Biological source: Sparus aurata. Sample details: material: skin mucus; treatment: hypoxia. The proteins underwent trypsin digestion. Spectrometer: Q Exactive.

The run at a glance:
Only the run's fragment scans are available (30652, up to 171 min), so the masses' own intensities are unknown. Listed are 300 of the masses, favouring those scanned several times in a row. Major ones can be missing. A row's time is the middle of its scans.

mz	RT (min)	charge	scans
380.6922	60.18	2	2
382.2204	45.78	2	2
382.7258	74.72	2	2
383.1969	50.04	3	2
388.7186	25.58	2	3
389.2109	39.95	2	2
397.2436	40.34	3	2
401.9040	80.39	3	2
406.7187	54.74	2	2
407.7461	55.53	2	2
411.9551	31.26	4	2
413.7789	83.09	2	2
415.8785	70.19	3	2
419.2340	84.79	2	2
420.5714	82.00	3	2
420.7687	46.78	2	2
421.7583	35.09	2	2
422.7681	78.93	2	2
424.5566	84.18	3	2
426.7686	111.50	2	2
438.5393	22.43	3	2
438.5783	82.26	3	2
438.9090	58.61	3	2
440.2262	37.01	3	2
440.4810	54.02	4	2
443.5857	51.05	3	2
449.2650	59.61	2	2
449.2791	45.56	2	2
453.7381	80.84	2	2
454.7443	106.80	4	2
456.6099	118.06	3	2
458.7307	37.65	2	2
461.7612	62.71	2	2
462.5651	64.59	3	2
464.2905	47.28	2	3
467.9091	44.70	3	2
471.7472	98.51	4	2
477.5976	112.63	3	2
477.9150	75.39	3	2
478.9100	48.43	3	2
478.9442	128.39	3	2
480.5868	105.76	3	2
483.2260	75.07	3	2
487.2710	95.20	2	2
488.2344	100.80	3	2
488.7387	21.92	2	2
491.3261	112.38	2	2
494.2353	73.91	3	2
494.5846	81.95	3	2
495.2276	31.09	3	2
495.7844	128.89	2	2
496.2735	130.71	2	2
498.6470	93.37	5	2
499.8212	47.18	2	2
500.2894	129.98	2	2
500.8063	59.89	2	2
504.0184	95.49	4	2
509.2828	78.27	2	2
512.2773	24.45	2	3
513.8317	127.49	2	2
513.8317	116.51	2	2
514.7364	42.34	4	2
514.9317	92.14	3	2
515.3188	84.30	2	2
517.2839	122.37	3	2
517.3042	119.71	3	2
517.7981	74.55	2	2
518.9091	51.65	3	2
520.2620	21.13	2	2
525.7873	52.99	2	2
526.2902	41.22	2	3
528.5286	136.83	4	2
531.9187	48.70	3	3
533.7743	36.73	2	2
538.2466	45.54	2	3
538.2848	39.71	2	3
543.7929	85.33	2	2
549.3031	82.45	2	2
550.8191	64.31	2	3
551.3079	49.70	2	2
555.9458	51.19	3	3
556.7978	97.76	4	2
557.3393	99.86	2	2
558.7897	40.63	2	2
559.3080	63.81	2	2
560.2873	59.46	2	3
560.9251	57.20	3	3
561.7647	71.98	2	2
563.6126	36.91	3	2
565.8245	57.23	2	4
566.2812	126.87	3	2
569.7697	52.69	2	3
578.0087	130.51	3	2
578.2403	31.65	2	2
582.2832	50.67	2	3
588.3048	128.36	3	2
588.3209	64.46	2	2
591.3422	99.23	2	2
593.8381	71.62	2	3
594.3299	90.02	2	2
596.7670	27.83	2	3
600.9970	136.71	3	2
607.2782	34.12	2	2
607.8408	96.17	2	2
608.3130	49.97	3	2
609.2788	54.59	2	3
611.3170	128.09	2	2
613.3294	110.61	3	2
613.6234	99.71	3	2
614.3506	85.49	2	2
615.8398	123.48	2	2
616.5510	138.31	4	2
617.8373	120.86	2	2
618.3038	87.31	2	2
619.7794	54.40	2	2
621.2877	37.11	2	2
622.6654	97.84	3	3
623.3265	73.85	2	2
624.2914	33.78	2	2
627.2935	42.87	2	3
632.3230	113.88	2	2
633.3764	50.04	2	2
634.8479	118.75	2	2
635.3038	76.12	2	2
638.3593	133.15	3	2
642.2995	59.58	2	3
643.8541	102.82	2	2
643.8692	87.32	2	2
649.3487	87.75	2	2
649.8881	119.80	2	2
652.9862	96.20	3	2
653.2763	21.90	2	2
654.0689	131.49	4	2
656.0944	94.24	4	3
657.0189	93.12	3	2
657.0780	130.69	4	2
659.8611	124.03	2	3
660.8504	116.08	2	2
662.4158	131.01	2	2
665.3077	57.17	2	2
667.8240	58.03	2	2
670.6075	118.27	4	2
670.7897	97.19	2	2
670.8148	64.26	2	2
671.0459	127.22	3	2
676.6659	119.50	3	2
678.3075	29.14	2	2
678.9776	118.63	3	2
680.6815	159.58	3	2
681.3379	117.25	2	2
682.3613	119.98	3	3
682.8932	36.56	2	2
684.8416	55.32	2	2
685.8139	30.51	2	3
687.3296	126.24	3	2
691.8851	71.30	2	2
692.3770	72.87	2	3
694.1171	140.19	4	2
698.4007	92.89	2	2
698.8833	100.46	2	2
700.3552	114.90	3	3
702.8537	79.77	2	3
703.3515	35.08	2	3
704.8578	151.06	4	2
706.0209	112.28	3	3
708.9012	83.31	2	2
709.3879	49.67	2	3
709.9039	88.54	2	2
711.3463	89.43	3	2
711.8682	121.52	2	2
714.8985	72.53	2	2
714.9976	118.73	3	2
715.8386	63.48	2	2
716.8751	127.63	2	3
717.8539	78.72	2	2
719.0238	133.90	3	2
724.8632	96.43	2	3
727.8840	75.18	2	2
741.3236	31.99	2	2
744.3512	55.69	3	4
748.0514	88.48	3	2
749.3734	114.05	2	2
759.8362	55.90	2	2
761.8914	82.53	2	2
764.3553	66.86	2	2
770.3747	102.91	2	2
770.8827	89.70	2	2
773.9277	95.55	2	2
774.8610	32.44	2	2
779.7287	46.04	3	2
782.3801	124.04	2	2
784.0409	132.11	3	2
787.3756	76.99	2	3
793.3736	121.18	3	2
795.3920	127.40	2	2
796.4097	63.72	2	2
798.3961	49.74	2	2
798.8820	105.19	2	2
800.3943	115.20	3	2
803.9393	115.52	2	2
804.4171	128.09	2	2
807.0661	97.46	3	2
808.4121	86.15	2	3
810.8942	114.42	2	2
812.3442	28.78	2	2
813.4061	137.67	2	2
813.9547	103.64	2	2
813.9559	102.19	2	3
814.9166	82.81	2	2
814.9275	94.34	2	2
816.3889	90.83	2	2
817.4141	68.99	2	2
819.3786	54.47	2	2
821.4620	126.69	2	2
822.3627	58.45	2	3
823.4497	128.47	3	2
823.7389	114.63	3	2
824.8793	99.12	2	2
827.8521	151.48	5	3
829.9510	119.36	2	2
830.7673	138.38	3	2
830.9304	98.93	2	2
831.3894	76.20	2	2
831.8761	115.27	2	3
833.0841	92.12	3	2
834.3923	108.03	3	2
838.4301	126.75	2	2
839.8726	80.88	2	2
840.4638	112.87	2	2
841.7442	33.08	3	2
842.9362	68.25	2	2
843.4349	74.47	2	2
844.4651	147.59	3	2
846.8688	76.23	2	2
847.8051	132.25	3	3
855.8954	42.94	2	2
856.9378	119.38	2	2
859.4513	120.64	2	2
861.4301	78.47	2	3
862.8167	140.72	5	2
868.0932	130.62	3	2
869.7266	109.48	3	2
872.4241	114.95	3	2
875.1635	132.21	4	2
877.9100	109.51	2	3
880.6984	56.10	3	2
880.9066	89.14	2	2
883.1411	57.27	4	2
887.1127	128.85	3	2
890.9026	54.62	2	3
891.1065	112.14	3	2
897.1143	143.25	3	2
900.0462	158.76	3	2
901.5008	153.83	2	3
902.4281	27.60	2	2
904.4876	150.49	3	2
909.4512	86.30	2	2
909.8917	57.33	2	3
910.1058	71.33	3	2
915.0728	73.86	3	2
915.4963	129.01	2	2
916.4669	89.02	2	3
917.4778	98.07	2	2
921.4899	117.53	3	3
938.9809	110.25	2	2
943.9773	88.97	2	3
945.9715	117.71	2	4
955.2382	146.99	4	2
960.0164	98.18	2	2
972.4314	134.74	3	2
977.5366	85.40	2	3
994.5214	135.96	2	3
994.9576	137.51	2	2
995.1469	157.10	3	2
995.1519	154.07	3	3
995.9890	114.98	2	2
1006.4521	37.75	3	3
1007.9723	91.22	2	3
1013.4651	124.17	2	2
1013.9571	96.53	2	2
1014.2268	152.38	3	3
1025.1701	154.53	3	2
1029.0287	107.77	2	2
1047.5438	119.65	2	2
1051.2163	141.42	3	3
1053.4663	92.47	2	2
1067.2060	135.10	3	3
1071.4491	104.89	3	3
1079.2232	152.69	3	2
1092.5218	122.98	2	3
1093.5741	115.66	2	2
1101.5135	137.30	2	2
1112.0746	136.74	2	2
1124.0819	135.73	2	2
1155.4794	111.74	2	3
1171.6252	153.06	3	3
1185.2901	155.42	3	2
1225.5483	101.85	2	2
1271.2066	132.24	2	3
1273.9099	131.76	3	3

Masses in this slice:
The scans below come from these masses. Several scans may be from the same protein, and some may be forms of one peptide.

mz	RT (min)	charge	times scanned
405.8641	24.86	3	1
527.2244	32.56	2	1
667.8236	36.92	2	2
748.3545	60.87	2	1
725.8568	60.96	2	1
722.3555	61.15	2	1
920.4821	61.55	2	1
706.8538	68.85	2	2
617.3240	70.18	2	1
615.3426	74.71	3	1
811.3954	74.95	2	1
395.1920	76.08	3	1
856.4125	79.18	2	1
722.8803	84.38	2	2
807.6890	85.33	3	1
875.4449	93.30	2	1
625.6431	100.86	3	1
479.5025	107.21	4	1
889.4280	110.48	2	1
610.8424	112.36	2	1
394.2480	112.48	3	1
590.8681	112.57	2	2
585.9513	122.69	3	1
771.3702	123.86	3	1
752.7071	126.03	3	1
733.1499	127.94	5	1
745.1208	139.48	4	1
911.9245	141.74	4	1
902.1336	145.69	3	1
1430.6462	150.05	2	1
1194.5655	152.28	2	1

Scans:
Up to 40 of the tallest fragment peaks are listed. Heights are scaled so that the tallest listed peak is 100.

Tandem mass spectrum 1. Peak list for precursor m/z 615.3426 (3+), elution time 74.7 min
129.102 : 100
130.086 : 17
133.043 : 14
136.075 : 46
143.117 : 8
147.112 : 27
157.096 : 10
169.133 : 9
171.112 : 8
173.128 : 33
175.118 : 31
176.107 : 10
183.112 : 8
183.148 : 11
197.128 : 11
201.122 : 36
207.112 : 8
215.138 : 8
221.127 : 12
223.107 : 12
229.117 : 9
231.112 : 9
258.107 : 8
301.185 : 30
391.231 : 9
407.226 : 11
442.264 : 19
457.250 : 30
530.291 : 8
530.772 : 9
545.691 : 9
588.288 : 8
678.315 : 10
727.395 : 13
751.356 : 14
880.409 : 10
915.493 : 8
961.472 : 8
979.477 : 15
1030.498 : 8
Proposed sequence: KYVPVKVEELEAGTPGK, 90%
From: thioredoxin-disulfide reductase (NADPH) (TXNRD3, A0A671UZH0)
Peaks accounted for: {"y1-H2O": 129.102, "y1-NH3": 130.086, "imm Y": 136.075, "y1": 147.112, "y5-H2O^2+": 221.127, "int EAG": 258.107, "y3": 301.185, "b3": 391.231, "y6": 530.291, "y14^2+": 727.395, "y10": 1030.498}

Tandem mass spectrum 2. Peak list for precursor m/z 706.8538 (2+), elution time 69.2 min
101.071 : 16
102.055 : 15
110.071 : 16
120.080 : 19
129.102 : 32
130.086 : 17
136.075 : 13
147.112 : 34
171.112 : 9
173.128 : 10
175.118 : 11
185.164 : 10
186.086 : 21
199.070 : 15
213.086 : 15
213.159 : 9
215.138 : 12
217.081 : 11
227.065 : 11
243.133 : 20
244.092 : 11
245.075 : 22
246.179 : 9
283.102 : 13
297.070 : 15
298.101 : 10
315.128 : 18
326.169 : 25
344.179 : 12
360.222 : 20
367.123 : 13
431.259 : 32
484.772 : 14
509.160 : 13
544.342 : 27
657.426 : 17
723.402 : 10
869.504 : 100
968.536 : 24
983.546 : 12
Proposed sequence: EDANNPDILANVK, 99%
From: RRM domain-containing protein (A0A671Y6Y4)
Peaks accounted for: {"a1": 102.055, "y1-H2O": 129.102, "y1-NH3": 130.086, "y1": 147.112, "int AN": 186.086, "int PD": 213.086, "a2": 217.081, "b2-H2O": 227.065, "b2": 245.075, "y2": 246.179, "b3-H2O": 298.101, "int PDI": 326.169, "y3": 360.222, "y4": 431.259, "y5": 544.342, "y6": 657.426, "y8": 869.504, "y9": 983.546}

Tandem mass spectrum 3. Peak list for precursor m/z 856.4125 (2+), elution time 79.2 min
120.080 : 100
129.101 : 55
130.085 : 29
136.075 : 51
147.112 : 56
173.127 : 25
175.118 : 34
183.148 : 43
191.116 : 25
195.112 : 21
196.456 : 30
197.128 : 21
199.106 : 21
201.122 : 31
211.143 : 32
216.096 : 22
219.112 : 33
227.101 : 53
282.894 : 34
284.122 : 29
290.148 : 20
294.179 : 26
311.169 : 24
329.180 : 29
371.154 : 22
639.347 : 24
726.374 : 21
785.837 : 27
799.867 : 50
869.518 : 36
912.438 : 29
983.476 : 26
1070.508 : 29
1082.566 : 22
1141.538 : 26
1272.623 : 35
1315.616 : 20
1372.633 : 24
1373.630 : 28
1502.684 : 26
Proposed sequence: LPEGSSASAGESPTFFK, 99%
From: Tyrosyl-DNA phosphodiesterase 1 (TDP1, A0A671Y7V7)
Peaks accounted for: {"imm F": 120.080, "y1-H2O": 129.101, "y1-NH3": 130.085, "y1": 147.112, "a2": 183.148, "int PT": 199.106, "b2": 211.143, "int SAG": 216.096, "int PE": 227.101, "int PEG": 284.122, "y2": 294.179, "int PEGS": 371.154, "y5": 639.347, "y6": 726.374, "y16^2+": 799.867, "y8": 912.438, "y9": 983.476, "y10": 1070.508, "y11": 1141.538, "y13": 1315.616, "y14": 1372.633, "y14 13C": 1373.630}

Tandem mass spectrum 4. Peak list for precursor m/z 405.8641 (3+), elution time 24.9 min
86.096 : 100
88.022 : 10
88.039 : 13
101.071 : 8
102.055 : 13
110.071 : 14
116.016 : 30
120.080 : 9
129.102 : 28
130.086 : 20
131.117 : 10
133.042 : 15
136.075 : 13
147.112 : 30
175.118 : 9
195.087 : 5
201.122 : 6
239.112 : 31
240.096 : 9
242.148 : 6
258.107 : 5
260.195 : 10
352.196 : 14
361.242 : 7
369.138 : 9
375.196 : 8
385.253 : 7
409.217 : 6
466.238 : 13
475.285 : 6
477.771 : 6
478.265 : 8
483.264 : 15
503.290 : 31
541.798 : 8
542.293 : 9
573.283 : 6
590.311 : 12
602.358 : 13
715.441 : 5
Proposed sequence: THLGGC[Carbamidomethyl]DNTLK, 99%
From: thioredoxin-disulfide reductase (NADPH) (TXNRD3, A0A671UZH0)
Peaks accounted for: {"imm L/I": 86.096, "imm D": 88.039, "imm H": 110.071, "y1-H2O": 129.102, "y1-NH3": 130.086, "imm C(cam)": 133.042, "y1": 147.112, "b2": 239.112, "y2": 260.195, "b3": 352.196, "y3": 361.242, "b4": 409.217, "b5": 466.238, "y4": 475.285, "y5-NH3": 573.283, "y5": 590.311}

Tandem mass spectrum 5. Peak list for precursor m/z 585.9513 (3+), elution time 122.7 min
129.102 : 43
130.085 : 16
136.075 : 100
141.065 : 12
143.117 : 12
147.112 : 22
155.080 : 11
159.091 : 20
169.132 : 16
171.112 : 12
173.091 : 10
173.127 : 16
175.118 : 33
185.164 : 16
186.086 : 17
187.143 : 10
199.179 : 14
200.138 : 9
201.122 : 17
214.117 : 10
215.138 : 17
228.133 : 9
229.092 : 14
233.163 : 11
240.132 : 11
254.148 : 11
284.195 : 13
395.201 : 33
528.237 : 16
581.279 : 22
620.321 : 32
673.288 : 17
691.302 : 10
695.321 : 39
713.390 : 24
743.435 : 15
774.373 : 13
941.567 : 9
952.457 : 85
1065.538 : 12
Proposed sequence: EAVNNYIGSLNWGYR, 99%
From: thioredoxin-disulfide reductase (NADPH) (TXNRD3, A0A671UZH0)
Peaks accounted for: {"imm Y": 136.075, "int AV-CO": 143.117, "imm W": 159.091, "int AV": 171.112, "a2": 173.091, "int SL-CO": 173.127, "y1": 175.118, "int LN-CO": 200.138, "int SL": 201.122, "int VN": 214.117, "int LN": 228.133, "int NN": 229.092, "y3": 395.201, "b5": 528.237, "y4": 581.279, "b6-H2O": 673.288, "b6": 691.302, "y5": 695.321, "y8": 952.457, "y9": 1065.538}

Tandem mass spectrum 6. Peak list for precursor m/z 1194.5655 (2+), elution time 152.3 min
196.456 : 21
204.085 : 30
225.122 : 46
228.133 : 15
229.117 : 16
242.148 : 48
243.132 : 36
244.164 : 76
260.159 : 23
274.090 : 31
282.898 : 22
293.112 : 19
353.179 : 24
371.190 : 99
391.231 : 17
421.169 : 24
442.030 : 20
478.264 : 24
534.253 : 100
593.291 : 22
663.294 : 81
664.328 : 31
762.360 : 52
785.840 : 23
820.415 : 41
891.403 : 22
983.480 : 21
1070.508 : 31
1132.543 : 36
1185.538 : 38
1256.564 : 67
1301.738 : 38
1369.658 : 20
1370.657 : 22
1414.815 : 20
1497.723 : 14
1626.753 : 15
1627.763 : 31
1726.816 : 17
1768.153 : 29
Proposed sequence: [Acetyl]-SIQYEVEQLADSYGVADSFPK, 99%
From: Ras-related GTP-binding protein (rragca, A0A671WAA9)
Peaks accounted for: {"b2-H2O": 225.122, "int GVA": 228.133, "int EV": 229.117, "int IQ": 242.148, "b2": 243.132, "y2": 244.164, "int YE": 293.112, "b3-H2O": 353.179, "b3": 371.190, "y3": 391.231, "int QYE": 421.169, "y4": 478.264, "b4": 534.253, "y5": 593.291, "b5": 663.294, "y6": 664.328, "b6": 762.360, "y8": 820.415, "b7": 891.403, "y9": 983.480, "y10": 1070.508, "b9": 1132.543, "y11": 1185.538, "y12": 1256.564, "y13": 1369.658, "y13 13C": 1370.657, "y14": 1497.723, "y15": 1626.753}

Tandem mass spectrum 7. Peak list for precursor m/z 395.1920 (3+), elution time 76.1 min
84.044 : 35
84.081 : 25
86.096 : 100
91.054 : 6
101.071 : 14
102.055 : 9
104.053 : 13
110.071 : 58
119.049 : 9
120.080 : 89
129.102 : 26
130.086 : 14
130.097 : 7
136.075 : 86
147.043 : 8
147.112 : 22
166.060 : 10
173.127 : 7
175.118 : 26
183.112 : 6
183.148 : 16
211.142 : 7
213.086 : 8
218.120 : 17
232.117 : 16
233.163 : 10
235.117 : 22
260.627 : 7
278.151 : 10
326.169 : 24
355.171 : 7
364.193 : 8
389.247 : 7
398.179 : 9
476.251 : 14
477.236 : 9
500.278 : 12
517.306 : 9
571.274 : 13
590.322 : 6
Proposed sequence: YPHYFPTMK, 99%
From: Thimet oligopeptidase (THOP1, A0A671VJU2)
Peaks accounted for: {"imm K-NH3": 84.081, "imm M": 104.053, "imm H": 110.071, "imm F": 120.080, "y1-H2O": 129.102, "y1-NH3": 130.086, "imm Y": 136.075, "y1": 147.112, "y2": 278.151, "b3": 398.179, "y4": 476.251}

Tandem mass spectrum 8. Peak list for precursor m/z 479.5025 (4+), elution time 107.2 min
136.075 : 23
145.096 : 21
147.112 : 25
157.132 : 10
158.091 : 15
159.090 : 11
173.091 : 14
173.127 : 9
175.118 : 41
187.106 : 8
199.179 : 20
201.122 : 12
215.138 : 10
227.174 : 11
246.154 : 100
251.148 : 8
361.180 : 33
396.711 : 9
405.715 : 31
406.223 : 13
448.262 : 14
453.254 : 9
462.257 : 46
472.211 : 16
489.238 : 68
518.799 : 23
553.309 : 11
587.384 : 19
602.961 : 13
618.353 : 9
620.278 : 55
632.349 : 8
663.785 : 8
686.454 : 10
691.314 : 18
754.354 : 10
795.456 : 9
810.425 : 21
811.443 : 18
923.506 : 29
Proposed sequence: KLMHQTALLSTAMQDAR, 99%
From: thioredoxin-disulfide reductase (NADPH) (TXNRD3, A0A671UZH0)
Peaks accounted for: {"int TA-CO": 145.096, "y1-NH3": 158.091, "int TA": 173.091, "int LS-CO": 173.127, "y1": 175.118, "int LL-CO": 199.179, "int LS": 201.122, "int LL": 227.174, "y2": 246.154, "y3": 361.180, "b7-H2O^2+": 396.711, "b7^2+": 405.715, "b8-H2O^2+": 453.254, "b8^2+": 462.257, "y4-NH3": 472.211, "y4": 489.238, "b9^2+": 518.799, "b10-H2O^2+": 553.309, "y5": 620.278, "y6": 691.314, "b7": 810.425, "b8": 923.506}

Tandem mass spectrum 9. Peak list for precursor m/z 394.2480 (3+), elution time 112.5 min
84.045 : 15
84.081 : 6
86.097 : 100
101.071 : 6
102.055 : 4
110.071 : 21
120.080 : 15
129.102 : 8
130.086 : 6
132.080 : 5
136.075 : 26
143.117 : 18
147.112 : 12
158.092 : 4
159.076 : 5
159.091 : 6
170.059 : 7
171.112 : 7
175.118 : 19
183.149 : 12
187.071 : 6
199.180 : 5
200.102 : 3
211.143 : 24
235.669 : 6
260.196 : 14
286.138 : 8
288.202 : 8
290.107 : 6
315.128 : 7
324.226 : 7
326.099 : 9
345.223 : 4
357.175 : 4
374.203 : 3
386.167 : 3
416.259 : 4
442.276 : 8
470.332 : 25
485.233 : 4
Proposed sequence: AVDAQLLPLIK, 99%
From: Large ribosomal subunit protein eL6 (RPL6, A0A671YLF6)
Peaks accounted for: {"imm Q-NH3": 84.045, "imm K-NH3": 84.081, "imm L/I": 86.097, "imm Q": 101.071, "y1-H2O": 129.102, "y1-NH3": 130.086, "a2": 143.117, "y1": 147.112, "int DA-CO": 159.076, "b2": 171.112, "int LP-CO": 183.149, "int DA": 187.071, "int AQ": 200.102, "int LP": 211.143, "y4^2+": 235.669, "y2": 260.196, "b3": 286.138, "int DAQ": 315.128, "int LLP": 324.226, "b4": 357.175, "y4": 470.332, "b5": 485.233}

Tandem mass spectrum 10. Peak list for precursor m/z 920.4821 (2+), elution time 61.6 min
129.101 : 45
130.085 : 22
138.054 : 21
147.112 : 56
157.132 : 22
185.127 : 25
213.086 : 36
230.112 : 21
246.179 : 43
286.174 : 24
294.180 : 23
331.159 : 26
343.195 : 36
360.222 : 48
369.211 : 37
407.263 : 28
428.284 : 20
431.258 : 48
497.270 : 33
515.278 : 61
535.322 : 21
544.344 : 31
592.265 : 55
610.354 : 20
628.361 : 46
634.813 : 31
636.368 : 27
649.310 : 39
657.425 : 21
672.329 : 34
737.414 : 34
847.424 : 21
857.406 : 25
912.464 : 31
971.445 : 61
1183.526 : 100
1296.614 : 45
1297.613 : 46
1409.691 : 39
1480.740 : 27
Compared with scan 2, the neutral mass is about 427.26 Da heavier. Shared peaks include scan 2's y1, y2, y3, y4, y5 and y6. Shifted by that mass: that scan's b2 to 672.329 (b6 here).
Proposed sequence: AISREDANNPDILANVK, 99%
From: RRM domain-containing protein (A0A671Y6Y4)
Peaks accounted for: {"y1-H2O": 129.101, "y1-NH3": 130.085, "y1": 147.112, "a2": 157.132, "b2": 185.127, "int PD": 213.086, "y2": 246.179, "y3-NH3": 343.195, "y3": 360.222, "y4": 431.258, "y5": 544.344, "b11^2+": 592.265, "y6": 657.425, "b6": 672.329, "b16^2+": 847.424, "b8": 857.406, "b9": 971.445, "b11": 1183.526, "b12": 1296.614, "b12 13C": 1297.613, "b13": 1409.691, "b14": 1480.740}

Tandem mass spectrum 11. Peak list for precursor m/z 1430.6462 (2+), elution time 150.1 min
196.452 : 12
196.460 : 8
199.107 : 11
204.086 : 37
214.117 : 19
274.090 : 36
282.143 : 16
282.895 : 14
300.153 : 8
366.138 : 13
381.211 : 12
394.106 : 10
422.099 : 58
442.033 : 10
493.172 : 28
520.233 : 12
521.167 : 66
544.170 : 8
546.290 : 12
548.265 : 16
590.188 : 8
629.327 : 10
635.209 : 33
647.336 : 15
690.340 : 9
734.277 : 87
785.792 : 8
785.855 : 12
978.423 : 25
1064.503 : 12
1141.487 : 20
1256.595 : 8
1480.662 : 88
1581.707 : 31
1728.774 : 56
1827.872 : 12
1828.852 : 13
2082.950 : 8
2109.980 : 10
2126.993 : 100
Proposed sequence: C[Pyro-carbamidomethyl]DYVNVPTTVFTPLEYGAC[Carbamidomethyl]GLSEER, 70%; else something unlisted, 30%
From: thioredoxin-disulfide reductase (NADPH) (TXNRD3, A0A671UZH0), if the peptide is right
Peaks accounted for: {"int PT": 199.107, "int VN": 214.117, "int PTT-H2O": 282.143, "int PTT": 300.153, "a3": 394.106, "b3": 422.099, "a4": 493.172, "y4": 520.233, "b4": 521.167, "int PTTVF": 546.290, "b5": 635.209, "int PTTVFT": 647.336, "y6": 690.340, "b6": 734.277, "y9": 978.423, "y10": 1141.487, "y13": 1480.662, "y14": 1581.707, "y15": 1728.774, "y19-NH3": 2109.980, "y19": 2126.993}

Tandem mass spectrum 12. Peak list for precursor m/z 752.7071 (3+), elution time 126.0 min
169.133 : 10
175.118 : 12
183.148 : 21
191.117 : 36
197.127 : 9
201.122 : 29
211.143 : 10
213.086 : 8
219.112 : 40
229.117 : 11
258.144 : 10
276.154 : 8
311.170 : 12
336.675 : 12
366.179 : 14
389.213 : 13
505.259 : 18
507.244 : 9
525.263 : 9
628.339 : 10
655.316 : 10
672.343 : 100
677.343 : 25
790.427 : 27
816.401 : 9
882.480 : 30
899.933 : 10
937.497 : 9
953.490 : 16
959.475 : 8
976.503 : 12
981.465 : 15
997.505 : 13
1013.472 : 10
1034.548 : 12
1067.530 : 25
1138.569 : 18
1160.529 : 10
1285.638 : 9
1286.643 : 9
Proposed sequence: YSPHFLANTEVDPIPWNQK, 90%
From: Adenosine deaminase (ADA, A0A671UZQ4)
Peaks accounted for: {"y2-NH3": 258.144, "y5^2+": 336.675, "y3": 389.213, "b9-H2O^2+": 507.244, "y5-NH3": 655.316, "y5": 672.343, "b7": 816.401, "y7": 882.480, "y8": 997.505, "b9-H2O": 1013.472, "b10": 1160.529}

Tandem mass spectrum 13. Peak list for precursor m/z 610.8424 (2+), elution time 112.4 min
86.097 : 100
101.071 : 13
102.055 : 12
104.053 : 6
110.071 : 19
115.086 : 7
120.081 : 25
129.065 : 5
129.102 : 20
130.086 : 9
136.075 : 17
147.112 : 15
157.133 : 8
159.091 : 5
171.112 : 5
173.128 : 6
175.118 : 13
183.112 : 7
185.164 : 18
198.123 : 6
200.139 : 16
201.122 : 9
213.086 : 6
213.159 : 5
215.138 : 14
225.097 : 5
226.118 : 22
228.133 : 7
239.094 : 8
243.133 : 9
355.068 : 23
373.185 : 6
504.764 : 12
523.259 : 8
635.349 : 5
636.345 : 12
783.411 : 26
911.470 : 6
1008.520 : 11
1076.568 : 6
Proposed sequence: VLPQFIFNSR, 99%
From: Eukaryotic translation initiation factor 5B (eif5b, A0A671UB71)
Peaks accounted for: {"imm L/I": 86.097, "imm Q": 101.071, "imm F": 120.081, "y1": 175.118, "a2": 185.164, "int PQ-CO": 198.123, "b2": 213.159, "int PQ": 226.118, "int PQF": 373.185, "y8^2+": 504.764, "y4": 523.259, "y5": 636.345, "y6": 783.411, "y7": 911.470, "y8": 1008.520}

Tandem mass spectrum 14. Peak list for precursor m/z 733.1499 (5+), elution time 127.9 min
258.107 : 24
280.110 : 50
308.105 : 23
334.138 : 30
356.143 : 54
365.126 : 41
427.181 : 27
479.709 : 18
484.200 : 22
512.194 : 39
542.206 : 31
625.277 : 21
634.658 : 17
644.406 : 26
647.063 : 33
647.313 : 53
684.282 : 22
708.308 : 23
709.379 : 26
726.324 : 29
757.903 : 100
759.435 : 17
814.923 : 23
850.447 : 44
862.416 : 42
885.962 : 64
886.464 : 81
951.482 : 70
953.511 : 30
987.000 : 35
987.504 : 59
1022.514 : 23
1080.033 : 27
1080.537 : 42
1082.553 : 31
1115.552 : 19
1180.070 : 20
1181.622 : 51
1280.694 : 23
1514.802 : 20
Proposed sequence: C[Carbamidomethyl]FGFITYSTPEEADAAMAANPHVVEGHDVELKR, 99%
From: RRM domain-containing protein (A0A671Y6Y4)
Peaks accounted for: {"int ADA": 258.107, "a2": 280.110, "b2": 308.105, "int PEE": 356.143, "b3": 365.126, "int PEEA": 427.181, "a4": 484.200, "b4": 512.194, "int PEEAD": 542.206, "b5": 625.277, "y17^3+": 634.658, "y5": 644.406, "b6-H2O": 708.308, "y12^2+": 709.379, "b6": 726.324, "y13^2+": 757.903, "y6": 759.435, "y14^2+": 814.923, "y15^2+": 850.447, "y24^3+": 862.416, "y16^2+": 885.962, "y16^2+ 13C": 886.464, "y17^2+": 951.482, "y8": 953.511, "y18^2+": 987.000, "y18^2+ 13C": 987.504, "y19^2+": 1022.514, "y20^2+": 1080.033, "y20^2+ 13C": 1080.537, "y9": 1082.553, "y21^2+": 1115.552, "y22^2+": 1180.070, "y10": 1181.622, "y11": 1280.694, "y13": 1514.802}

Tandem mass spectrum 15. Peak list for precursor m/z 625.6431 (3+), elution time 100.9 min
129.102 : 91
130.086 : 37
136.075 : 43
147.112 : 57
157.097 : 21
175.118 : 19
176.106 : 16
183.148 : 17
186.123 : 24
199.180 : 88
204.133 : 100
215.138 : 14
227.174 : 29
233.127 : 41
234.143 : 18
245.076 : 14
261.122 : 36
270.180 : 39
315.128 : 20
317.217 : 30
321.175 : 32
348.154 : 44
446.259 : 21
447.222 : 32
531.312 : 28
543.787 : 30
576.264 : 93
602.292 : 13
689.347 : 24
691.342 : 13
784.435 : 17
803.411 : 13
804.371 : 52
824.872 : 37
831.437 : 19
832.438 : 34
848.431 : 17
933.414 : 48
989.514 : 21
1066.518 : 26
Proposed sequence: LLAQDMHFEVC[Carbamidomethyl]PISSK, 99%
From: Adenosine deaminase (ADA, A0A671UZQ4)
Peaks accounted for: {"y1-H2O": 129.102, "y1-NH3": 130.086, "y1": 147.112, "a2": 199.180, "b2": 227.174, "y2": 234.143, "int AQD": 315.128, "y3": 321.175, "y5": 531.312, "y10^2+": 602.292, "y6": 691.342, "y14^2+": 824.872, "y9": 1066.518}

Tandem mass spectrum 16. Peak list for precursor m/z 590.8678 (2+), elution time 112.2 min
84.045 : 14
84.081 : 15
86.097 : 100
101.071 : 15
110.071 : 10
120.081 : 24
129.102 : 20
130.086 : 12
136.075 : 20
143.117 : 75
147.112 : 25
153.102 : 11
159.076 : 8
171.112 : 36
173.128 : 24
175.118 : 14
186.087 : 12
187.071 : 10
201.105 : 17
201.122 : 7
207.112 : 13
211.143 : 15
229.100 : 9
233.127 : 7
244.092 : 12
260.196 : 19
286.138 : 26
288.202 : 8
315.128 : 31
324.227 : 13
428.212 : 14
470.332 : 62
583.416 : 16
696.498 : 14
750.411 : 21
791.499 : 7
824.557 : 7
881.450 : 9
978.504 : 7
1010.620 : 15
The same neutral mass as scan 9, at another charge and at about the same time. Recurring here: that scan's b2, b3, y1, y2 and y4.
Proposed sequence: AVDAQLLPLIK, 99%
From: Large ribosomal subunit protein eL6 (RPL6, A0A671YLF6)
Peaks accounted for: {"imm Q-NH3": 84.045, "imm K-NH3": 84.081, "imm L/I": 86.097, "imm Q": 101.071, "y1-H2O": 129.102, "y1-NH3": 130.086, "a2": 143.117, "y1": 147.112, "b2-H2O": 153.102, "int DA-CO": 159.076, "b2": 171.112, "int DA": 187.071, "int LP": 211.143, "y2": 260.196, "b3": 286.138, "int DAQ": 315.128, "int LLP": 324.227, "int DAQL": 428.212, "y4": 470.332, "y5": 583.416, "y6": 696.498, "y7": 824.557, "y9": 1010.620}

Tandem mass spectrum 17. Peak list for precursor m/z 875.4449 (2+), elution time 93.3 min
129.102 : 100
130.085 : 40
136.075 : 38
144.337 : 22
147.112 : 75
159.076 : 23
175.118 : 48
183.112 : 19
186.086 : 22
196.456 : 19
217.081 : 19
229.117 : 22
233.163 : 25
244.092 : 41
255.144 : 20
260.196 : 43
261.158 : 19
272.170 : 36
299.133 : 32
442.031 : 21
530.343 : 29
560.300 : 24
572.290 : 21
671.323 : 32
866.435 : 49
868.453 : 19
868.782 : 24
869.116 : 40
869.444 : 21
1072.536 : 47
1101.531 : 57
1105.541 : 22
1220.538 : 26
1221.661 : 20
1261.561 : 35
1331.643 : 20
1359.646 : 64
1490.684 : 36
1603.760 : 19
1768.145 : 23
Proposed sequence: FILRPGGSEDASEMLK, 90%
From: Thimet oligopeptidase (THOP1, A0A671VJU2)
Peaks accounted for: {"y1-H2O": 129.102, "y1-NH3": 130.085, "y1": 147.112, "int AS": 159.076, "int SE": 217.081, "a2": 233.163, "y2": 260.196, "b2": 261.158, "int PGGS": 299.133, "b4": 530.343, "b11^2+": 572.290, "b13-H2O^2+": 671.323, "prec-H2O^2+": 866.435, "b10": 1072.536, "y12": 1220.538, "a13": 1331.643, "b13": 1359.646, "b14": 1490.684, "b15": 1603.760}

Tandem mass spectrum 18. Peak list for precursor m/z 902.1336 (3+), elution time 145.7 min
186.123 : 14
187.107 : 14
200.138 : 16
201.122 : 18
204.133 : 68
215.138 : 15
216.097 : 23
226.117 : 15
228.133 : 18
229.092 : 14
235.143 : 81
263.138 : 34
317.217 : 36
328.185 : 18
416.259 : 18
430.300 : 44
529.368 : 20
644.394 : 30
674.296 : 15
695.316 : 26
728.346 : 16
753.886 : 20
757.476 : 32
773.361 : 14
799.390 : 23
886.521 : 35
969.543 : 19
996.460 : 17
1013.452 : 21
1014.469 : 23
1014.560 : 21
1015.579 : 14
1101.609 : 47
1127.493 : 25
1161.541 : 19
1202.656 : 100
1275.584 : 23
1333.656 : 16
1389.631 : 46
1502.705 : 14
Proposed sequence: YVWAAHAGGTFNNITSQEIDVLIGK, 99%
From: Profilin (PFN2, A0A671ULP2)
Peaks accounted for: {"y2-H2O": 186.123, "y2-NH3": 187.107, "int NI-CO": 200.138, "y2": 204.133, "int IT": 215.138, "int SQ": 216.097, "int NI": 228.133, "int NN": 229.092, "a2": 235.143, "b2": 263.138, "y3": 317.217, "int IDV": 328.185, "y4": 430.300, "y5": 529.368, "y6": 644.394, "b13^2+": 695.316, "b6": 728.346, "y7": 757.476, "b7": 799.390, "y8": 886.521, "b10-H2O": 996.460, "b10": 1014.469, "y10": 1101.609, "b11": 1161.541, "y11": 1202.656, "b12": 1275.584, "b13": 1389.631, "b14": 1502.705}

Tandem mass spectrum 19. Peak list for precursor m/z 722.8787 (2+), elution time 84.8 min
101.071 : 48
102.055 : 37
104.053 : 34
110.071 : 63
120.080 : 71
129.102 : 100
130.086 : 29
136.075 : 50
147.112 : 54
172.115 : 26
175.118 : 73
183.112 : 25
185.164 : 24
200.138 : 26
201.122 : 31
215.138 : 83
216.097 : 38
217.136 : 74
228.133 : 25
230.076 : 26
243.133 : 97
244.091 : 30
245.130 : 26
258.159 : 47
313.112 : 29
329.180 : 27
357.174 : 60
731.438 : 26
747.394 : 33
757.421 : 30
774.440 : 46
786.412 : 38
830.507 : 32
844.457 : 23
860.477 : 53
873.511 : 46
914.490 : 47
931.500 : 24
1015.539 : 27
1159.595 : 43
Proposed sequence: unassigned

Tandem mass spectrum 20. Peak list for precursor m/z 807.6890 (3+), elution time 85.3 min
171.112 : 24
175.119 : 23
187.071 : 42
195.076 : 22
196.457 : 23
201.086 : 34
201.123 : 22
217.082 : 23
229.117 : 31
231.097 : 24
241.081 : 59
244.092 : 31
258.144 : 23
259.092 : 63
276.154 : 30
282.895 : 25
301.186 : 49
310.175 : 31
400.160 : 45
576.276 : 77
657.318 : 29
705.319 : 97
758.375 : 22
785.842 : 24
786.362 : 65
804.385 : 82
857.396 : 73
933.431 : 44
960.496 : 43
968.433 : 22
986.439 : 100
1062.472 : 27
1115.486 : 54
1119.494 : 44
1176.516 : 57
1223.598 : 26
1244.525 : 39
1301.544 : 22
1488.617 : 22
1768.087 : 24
Proposed sequence: unassigned

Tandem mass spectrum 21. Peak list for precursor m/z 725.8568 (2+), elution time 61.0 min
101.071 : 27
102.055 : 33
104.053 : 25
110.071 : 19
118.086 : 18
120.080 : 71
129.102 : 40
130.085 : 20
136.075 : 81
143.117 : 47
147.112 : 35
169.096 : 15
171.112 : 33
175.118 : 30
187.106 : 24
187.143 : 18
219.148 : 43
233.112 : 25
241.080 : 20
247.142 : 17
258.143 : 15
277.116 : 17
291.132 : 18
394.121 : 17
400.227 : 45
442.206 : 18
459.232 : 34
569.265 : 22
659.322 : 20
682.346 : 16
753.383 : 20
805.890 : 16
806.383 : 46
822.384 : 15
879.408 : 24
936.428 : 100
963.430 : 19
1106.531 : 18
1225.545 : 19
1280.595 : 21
Proposed sequence: AVSSGIGGYMQPGAR, 99%
From: Tuftelin-interacting protein 11 (TFIP11, A0A671VZ94)
Peaks accounted for: {"imm Q": 101.071, "imm M": 104.053, "imm Y": 136.075, "a2": 143.117, "int VS-H2O": 169.096, "b2": 171.112, "y1": 175.118, "int VS": 187.106, "b3": 258.143, "y4": 400.227, "y6": 659.322, "y7": 822.384, "y8": 879.408, "y9": 936.428, "y11": 1106.531, "y13": 1280.595}

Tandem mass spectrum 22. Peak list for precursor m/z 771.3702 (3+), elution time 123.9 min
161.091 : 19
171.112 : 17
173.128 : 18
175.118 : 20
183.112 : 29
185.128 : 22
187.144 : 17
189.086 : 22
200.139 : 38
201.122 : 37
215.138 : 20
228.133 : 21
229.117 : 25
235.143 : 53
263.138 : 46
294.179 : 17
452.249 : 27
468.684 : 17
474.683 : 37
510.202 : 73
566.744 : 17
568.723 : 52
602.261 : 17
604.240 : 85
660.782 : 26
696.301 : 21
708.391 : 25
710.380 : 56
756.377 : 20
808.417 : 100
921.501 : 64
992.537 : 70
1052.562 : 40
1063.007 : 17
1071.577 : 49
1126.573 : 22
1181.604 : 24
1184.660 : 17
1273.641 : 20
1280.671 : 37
Proposed sequence: unknown

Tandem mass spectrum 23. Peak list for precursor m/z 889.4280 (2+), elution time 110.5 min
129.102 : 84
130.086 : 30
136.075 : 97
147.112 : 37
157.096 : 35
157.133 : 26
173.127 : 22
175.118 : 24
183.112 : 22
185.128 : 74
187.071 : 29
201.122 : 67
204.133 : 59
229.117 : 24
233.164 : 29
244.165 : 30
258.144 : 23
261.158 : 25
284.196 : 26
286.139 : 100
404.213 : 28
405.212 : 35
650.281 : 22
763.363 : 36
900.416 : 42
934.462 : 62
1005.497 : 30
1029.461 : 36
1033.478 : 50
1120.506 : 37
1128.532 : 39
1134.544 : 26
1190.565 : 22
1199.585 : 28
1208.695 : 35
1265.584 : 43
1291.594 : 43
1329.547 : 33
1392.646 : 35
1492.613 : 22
Proposed sequence: unassigned

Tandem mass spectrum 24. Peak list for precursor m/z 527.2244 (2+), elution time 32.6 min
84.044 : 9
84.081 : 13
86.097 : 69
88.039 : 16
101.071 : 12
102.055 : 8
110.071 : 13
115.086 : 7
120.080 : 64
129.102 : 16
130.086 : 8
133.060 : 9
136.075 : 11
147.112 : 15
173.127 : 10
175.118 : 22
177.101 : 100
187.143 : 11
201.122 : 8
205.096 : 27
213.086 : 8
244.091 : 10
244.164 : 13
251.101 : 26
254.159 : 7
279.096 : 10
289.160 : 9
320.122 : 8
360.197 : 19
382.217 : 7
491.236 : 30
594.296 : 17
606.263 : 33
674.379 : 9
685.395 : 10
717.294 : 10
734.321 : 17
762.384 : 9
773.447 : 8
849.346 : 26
Proposed sequence: GFDQDMANR, 99%
From: thioredoxin-disulfide reductase (NADPH) (TXNRD3, A0A671UZH0)
Peaks accounted for: {"imm Q-NH3": 84.044, "imm D": 88.039, "imm Q": 101.071, "imm F": 120.080, "y1": 175.118, "a2": 177.101, "b2": 205.096, "int DQ": 244.091, "y2": 289.160, "b3": 320.122, "y3": 360.197, "y4": 491.236, "y5": 606.263, "y6-NH3": 717.294, "y6": 734.321, "y7": 849.346}

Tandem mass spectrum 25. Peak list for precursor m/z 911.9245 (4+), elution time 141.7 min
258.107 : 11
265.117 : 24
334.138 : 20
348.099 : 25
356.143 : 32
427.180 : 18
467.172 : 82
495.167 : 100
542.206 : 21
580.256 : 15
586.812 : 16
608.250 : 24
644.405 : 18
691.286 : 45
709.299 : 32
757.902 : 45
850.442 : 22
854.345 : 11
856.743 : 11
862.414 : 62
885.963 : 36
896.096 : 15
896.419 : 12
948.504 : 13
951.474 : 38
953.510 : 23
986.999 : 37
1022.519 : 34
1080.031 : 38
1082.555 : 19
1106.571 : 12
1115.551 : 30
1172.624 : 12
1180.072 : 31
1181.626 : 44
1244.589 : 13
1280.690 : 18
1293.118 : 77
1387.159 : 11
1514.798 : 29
Relative to scan 14, the neutral mass is about 17.04 Da lighter. The peaks in common include scan 14's y16^2+, y17^2+, y18^2+, y19^2+, y20^2+, y21^2+, y22^2+ and y24^3+.
Proposed sequence: C[Pyro-carbamidomethyl]FGFITYSTPEEADAAMAANPHVVEGHDVELKR, 70%; else something unlisted, 30%
From: RRM domain-containing protein (A0A671Y6Y4), if the peptide is right
Peaks accounted for: {"int ADA": 258.107, "int TY": 265.117, "b3": 348.099, "int PEE": 356.143, "int PEEA": 427.180, "a4": 467.172, "b4": 495.167, "int PEEAD": 542.206, "a5": 580.256, "b5": 608.250, "y5": 644.405, "b6-H2O": 691.286, "b6": 709.299, "y13^2+": 757.902, "y15^2+": 850.442, "b7-H2O": 854.345, "y24^3+": 862.414, "y16^2+": 885.963, "y25^3+": 896.096, "y17^2+": 951.474, "y8": 953.510, "y18^2+": 986.999, "y19^2+": 1022.519, "y20^2+": 1080.031, "y9": 1082.555, "y21^2+": 1115.551, "y22^2+": 1180.072, "y10": 1181.626, "y23^2+": 1244.589, "y11": 1280.690, "y24^2+": 1293.118, "y26^2+": 1387.159, "y13": 1514.798}

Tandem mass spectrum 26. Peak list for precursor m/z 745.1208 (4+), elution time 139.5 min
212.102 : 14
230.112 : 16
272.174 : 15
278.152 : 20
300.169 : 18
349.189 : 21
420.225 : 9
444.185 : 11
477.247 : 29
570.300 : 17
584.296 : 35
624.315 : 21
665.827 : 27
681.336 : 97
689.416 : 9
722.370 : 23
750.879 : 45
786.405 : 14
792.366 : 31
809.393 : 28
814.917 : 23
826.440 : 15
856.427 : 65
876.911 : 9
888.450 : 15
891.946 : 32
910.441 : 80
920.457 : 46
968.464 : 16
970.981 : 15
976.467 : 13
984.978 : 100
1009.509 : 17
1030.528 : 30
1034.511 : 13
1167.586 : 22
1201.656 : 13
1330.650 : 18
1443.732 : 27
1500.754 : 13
Proposed sequence: LDNDRVIGFHYLGPNAGEVTQGFGAAMK, 99%
From: thioredoxin-disulfide reductase (NADPH) (TXNRD3, A0A671UZH0)
Peaks accounted for: {"int PN": 212.102, "int TQ": 230.112, "y2": 278.152, "y3": 349.189, "y4": 420.225, "y5": 477.247, "b10^2+": 584.296, "y6": 624.315, "b11^2+": 665.827, "y7": 681.336, "b12^2+": 722.370, "b13^2+": 750.879, "y8-NH3": 792.366, "y8": 809.393, "b7": 826.440, "b15^2+": 856.427, "b16^2+": 891.946, "y9": 910.441, "b17^2+": 920.457, "b18-NH3^2+": 976.467, "b18^2+": 984.978, "y10": 1009.509, "b9": 1030.528, "b19^2+": 1034.511, "b10": 1167.586, "b11": 1330.650, "b12": 1443.732, "b13": 1500.754}

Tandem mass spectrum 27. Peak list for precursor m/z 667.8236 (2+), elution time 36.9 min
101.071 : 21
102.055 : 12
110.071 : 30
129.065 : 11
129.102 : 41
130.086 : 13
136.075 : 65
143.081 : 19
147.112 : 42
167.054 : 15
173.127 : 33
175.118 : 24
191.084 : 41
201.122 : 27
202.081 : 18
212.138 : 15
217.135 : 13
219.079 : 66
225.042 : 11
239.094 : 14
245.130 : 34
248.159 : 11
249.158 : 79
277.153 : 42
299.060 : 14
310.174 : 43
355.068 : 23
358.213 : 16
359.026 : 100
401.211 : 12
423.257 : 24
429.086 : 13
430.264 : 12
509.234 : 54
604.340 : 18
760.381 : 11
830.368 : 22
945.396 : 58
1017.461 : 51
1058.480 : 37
Proposed sequence: NSAQDLNAC[Carbamidomethyl]ITK, 70%; else something unlisted, 30%
From: Cytidine monophosphate-N-acetylneuraminic acid hydroxylase (cmah, A0A671YJB7), if the peptide is right
Peaks accounted for: {"imm Q": 101.071, "y1-H2O": 129.102, "y1-NH3": 130.086, "y1": 147.112, "b2": 202.081, "y2": 248.159, "y7-H2O^2+": 401.211}

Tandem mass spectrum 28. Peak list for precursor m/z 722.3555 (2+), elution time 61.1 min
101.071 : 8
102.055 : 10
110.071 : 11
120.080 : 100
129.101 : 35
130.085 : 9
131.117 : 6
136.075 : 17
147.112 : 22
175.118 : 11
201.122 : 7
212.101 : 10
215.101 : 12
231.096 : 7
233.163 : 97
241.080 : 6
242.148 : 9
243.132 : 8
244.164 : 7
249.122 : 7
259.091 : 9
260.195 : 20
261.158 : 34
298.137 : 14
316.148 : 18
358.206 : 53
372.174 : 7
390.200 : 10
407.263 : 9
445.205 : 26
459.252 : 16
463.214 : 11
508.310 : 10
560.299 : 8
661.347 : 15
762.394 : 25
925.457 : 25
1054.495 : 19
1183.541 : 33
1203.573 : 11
Proposed sequence: FLEEYTTTTPNK, 99%
From: Dolichyl-diphosphooligosaccharide--protein glycosyltransferase subunit DAD1 (DAD1, A0A671X6N2)
Peaks accounted for: {"imm E": 102.055, "imm F": 120.080, "y1-H2O": 129.101, "y1-NH3": 130.085, "imm Y": 136.075, "y1": 147.112, "int PN": 212.101, "int EE-CO": 231.096, "a2": 233.163, "int EE-H2O": 241.080, "int LE": 243.132, "int EE": 259.091, "b2": 261.158, "y3": 358.206, "int LEE": 372.174, "b3": 390.200, "y4": 459.252, "y5": 560.299, "y6": 661.347, "y7": 762.394, "y8": 925.457, "y9": 1054.495, "b10": 1183.541}

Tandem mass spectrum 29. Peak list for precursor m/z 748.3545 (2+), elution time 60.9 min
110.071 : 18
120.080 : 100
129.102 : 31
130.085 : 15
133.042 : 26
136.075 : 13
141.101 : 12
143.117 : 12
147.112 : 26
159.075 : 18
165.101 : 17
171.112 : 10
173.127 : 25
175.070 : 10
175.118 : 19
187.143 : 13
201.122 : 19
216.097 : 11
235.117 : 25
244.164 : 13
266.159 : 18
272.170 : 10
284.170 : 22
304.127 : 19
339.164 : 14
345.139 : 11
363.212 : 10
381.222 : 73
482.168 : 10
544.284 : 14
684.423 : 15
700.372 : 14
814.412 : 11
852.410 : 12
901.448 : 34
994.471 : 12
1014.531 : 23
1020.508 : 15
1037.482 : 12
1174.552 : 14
Proposed sequence: SSFC[Carbamidomethyl]LSNGVYPHK, 99%
From: Large ribosomal subunit protein eL6 (RPL6, A0A671YLF6)
Peaks accounted for: {"imm H": 110.071, "imm F": 120.080, "y1-H2O": 129.102, "y1-NH3": 130.085, "imm C(cam)": 133.042, "imm Y": 136.075, "y1": 147.112, "int LS-CO": 173.127, "b2": 175.070, "int LS": 201.122, "int PH": 235.117, "y2-H2O": 266.159, "y2": 284.170, "b3-H2O": 304.127, "y3-H2O": 363.212, "y3": 381.222, "b4": 482.168, "y4": 544.284, "y6": 700.372, "y7": 814.412, "y8": 901.448, "y9": 1014.531, "y10": 1174.552}

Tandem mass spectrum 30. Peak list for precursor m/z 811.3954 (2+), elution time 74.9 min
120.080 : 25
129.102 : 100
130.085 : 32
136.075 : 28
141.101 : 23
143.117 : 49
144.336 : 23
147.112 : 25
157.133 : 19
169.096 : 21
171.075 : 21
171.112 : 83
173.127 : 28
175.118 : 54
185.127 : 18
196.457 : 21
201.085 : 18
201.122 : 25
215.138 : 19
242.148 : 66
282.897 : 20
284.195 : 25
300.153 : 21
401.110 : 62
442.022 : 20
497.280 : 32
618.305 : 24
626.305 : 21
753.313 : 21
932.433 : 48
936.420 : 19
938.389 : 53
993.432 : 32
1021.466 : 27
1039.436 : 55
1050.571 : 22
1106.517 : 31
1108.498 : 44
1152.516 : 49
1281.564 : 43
Proposed sequence: GIAVELTGQGDQYDR, 99%
From: Spastin (SPAST, A0A671U6J8)
Peaks accounted for: {"imm Y": 136.075, "a2": 143.117, "b2": 171.112, "y1": 175.118, "b3": 242.148, "int IAV": 284.195, "int AVE": 300.153, "y6": 753.313, "y8": 938.389, "y9": 1039.436, "y10": 1152.516, "y11": 1281.564}

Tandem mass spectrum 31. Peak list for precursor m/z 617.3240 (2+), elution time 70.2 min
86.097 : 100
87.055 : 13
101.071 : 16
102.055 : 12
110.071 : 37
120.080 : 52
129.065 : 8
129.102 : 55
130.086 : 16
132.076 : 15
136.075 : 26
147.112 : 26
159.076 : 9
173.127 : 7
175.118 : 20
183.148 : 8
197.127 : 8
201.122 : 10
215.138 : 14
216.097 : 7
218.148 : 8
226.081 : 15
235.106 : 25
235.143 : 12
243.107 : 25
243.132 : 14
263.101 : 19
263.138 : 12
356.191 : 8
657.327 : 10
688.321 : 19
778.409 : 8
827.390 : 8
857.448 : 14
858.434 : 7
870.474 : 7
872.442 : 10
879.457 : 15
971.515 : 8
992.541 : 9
Proposed sequence: VYVALPDAETR, 90%
From: Spastin (SPAST, A0A671U6J8)
Peaks accounted for: {"imm L/I": 86.097, "imm E": 102.055, "imm Y": 136.075, "y1": 175.118, "a2": 235.143, "b2": 263.138, "y6": 688.321, "y8": 872.442, "y9": 971.515}

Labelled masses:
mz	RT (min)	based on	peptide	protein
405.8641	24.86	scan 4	THLGGC[Carbamidomethyl]DNTLK	TXNRD3
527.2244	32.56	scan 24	GFDQDMANR	TXNRD3
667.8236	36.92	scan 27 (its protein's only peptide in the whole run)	NSAQDLNAC[Carbamidomethyl]ITK (uncertain)	cmah, if the peptide is right (rests on one peptide)
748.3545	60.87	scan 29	SSFC[Carbamidomethyl]LSNGVYPHK	RPL6
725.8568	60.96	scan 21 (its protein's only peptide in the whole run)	AVSSGIGGYMQPGAR	TFIP11 (rests on one peptide)
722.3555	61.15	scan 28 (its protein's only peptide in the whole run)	FLEEYTTTTPNK	DAD1 (rests on one peptide)
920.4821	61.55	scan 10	AISREDANNPDILANVK	RRM domain-containing protein (A0A671Y6Y4)
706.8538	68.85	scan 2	EDANNPDILANVK	RRM domain-containing protein (A0A671Y6Y4)
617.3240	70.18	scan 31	VYVALPDAETR	SPAST
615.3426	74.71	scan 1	KYVPVKVEELEAGTPGK	TXNRD3
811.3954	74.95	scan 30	GIAVELTGQGDQYDR	SPAST
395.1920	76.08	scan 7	YPHYFPTMK	THOP1
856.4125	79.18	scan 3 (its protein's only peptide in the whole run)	LPEGSSASAGESPTFFK	TDP1 (rests on one peptide)
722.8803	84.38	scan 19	unknown	-
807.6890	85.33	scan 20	unknown	-
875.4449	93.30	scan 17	FILRPGGSEDASEMLK	THOP1
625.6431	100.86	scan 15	LLAQDMHFEVC[Carbamidomethyl]PISSK	ADA
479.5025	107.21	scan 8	KLMHQTALLSTAMQDAR	TXNRD3
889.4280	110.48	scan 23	unknown	-
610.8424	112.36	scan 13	VLPQFIFNSR	eif5b
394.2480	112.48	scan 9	AVDAQLLPLIK	RPL6
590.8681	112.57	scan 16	AVDAQLLPLIK	RPL6
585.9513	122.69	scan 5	EAVNNYIGSLNWGYR	TXNRD3
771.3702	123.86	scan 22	unknown	-
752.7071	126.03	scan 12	YSPHFLANTEVDPIPWNQK	ADA
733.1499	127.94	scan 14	C[Carbamidomethyl]FGFITYSTPEEADAAMAANPHVVEGHDVELKR	RRM domain-containing protein (A0A671Y6Y4)
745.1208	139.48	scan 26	LDNDRVIGFHYLGPNAGEVTQGFGAAMK	TXNRD3
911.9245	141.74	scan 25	C[Pyro-carbamidomethyl]FGFITYSTPEEADAAMAANPHVVEGHDVELKR (uncertain)	RRM domain-containing protein (A0A671Y6Y4), if the peptide is right
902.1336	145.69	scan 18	YVWAAHAGGTFNNITSQEIDVLIGK	PFN2
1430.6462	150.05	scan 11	C[Pyro-carbamidomethyl]DYVNVPTTVFTPLEYGAC[Carbamidomethyl]GLSEER (uncertain)	TXNRD3, if the peptide is right
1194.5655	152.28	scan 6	[Acetyl]-SIQYEVEQLADSYGVADSFPK	rragca

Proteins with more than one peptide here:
- Scans 1, 4, 5, 8, 24 and 26: 6 peptides of thioredoxin-disulfide reductase (NADPH) (TXNRD3, A0A671UZH0). These scans cover residues 99-109, 184-200, 219-233, 343-351, 366-382 and 546-573 of its 608 residues. Scan 11 may belong here too.
- Scans 2, 10 and 14: 3 peptides of RRM domain-containing protein (A0A671Y6Y4). These scans cover residues 48-97 of its 244 residues. Scan 25 may belong here too.
- Scans 7 and 17: 2 peptides of Thimet oligopeptidase (THOP1, A0A671VJU2). These scans cover residues 251-259 and 674-689 of its 719 residues.
- Scans 9, 16 and 29: 2 peptides of Large ribosomal subunit protein eL6 (RPL6, A0A671YLF6). These scans cover residues 258-268 and 279-291 of its 294 residues.
- Scans 12 and 15: 2 peptides of Adenosine deaminase (ADA, A0A671UZQ4). These scans cover residues 175-193 and 324-339 of its 432 residues.
- Scans 30 and 31: 2 peptides of Spastin (SPAST, A0A671U6J8). These scans cover residues 163-177 and 474-484 of its 587 residues.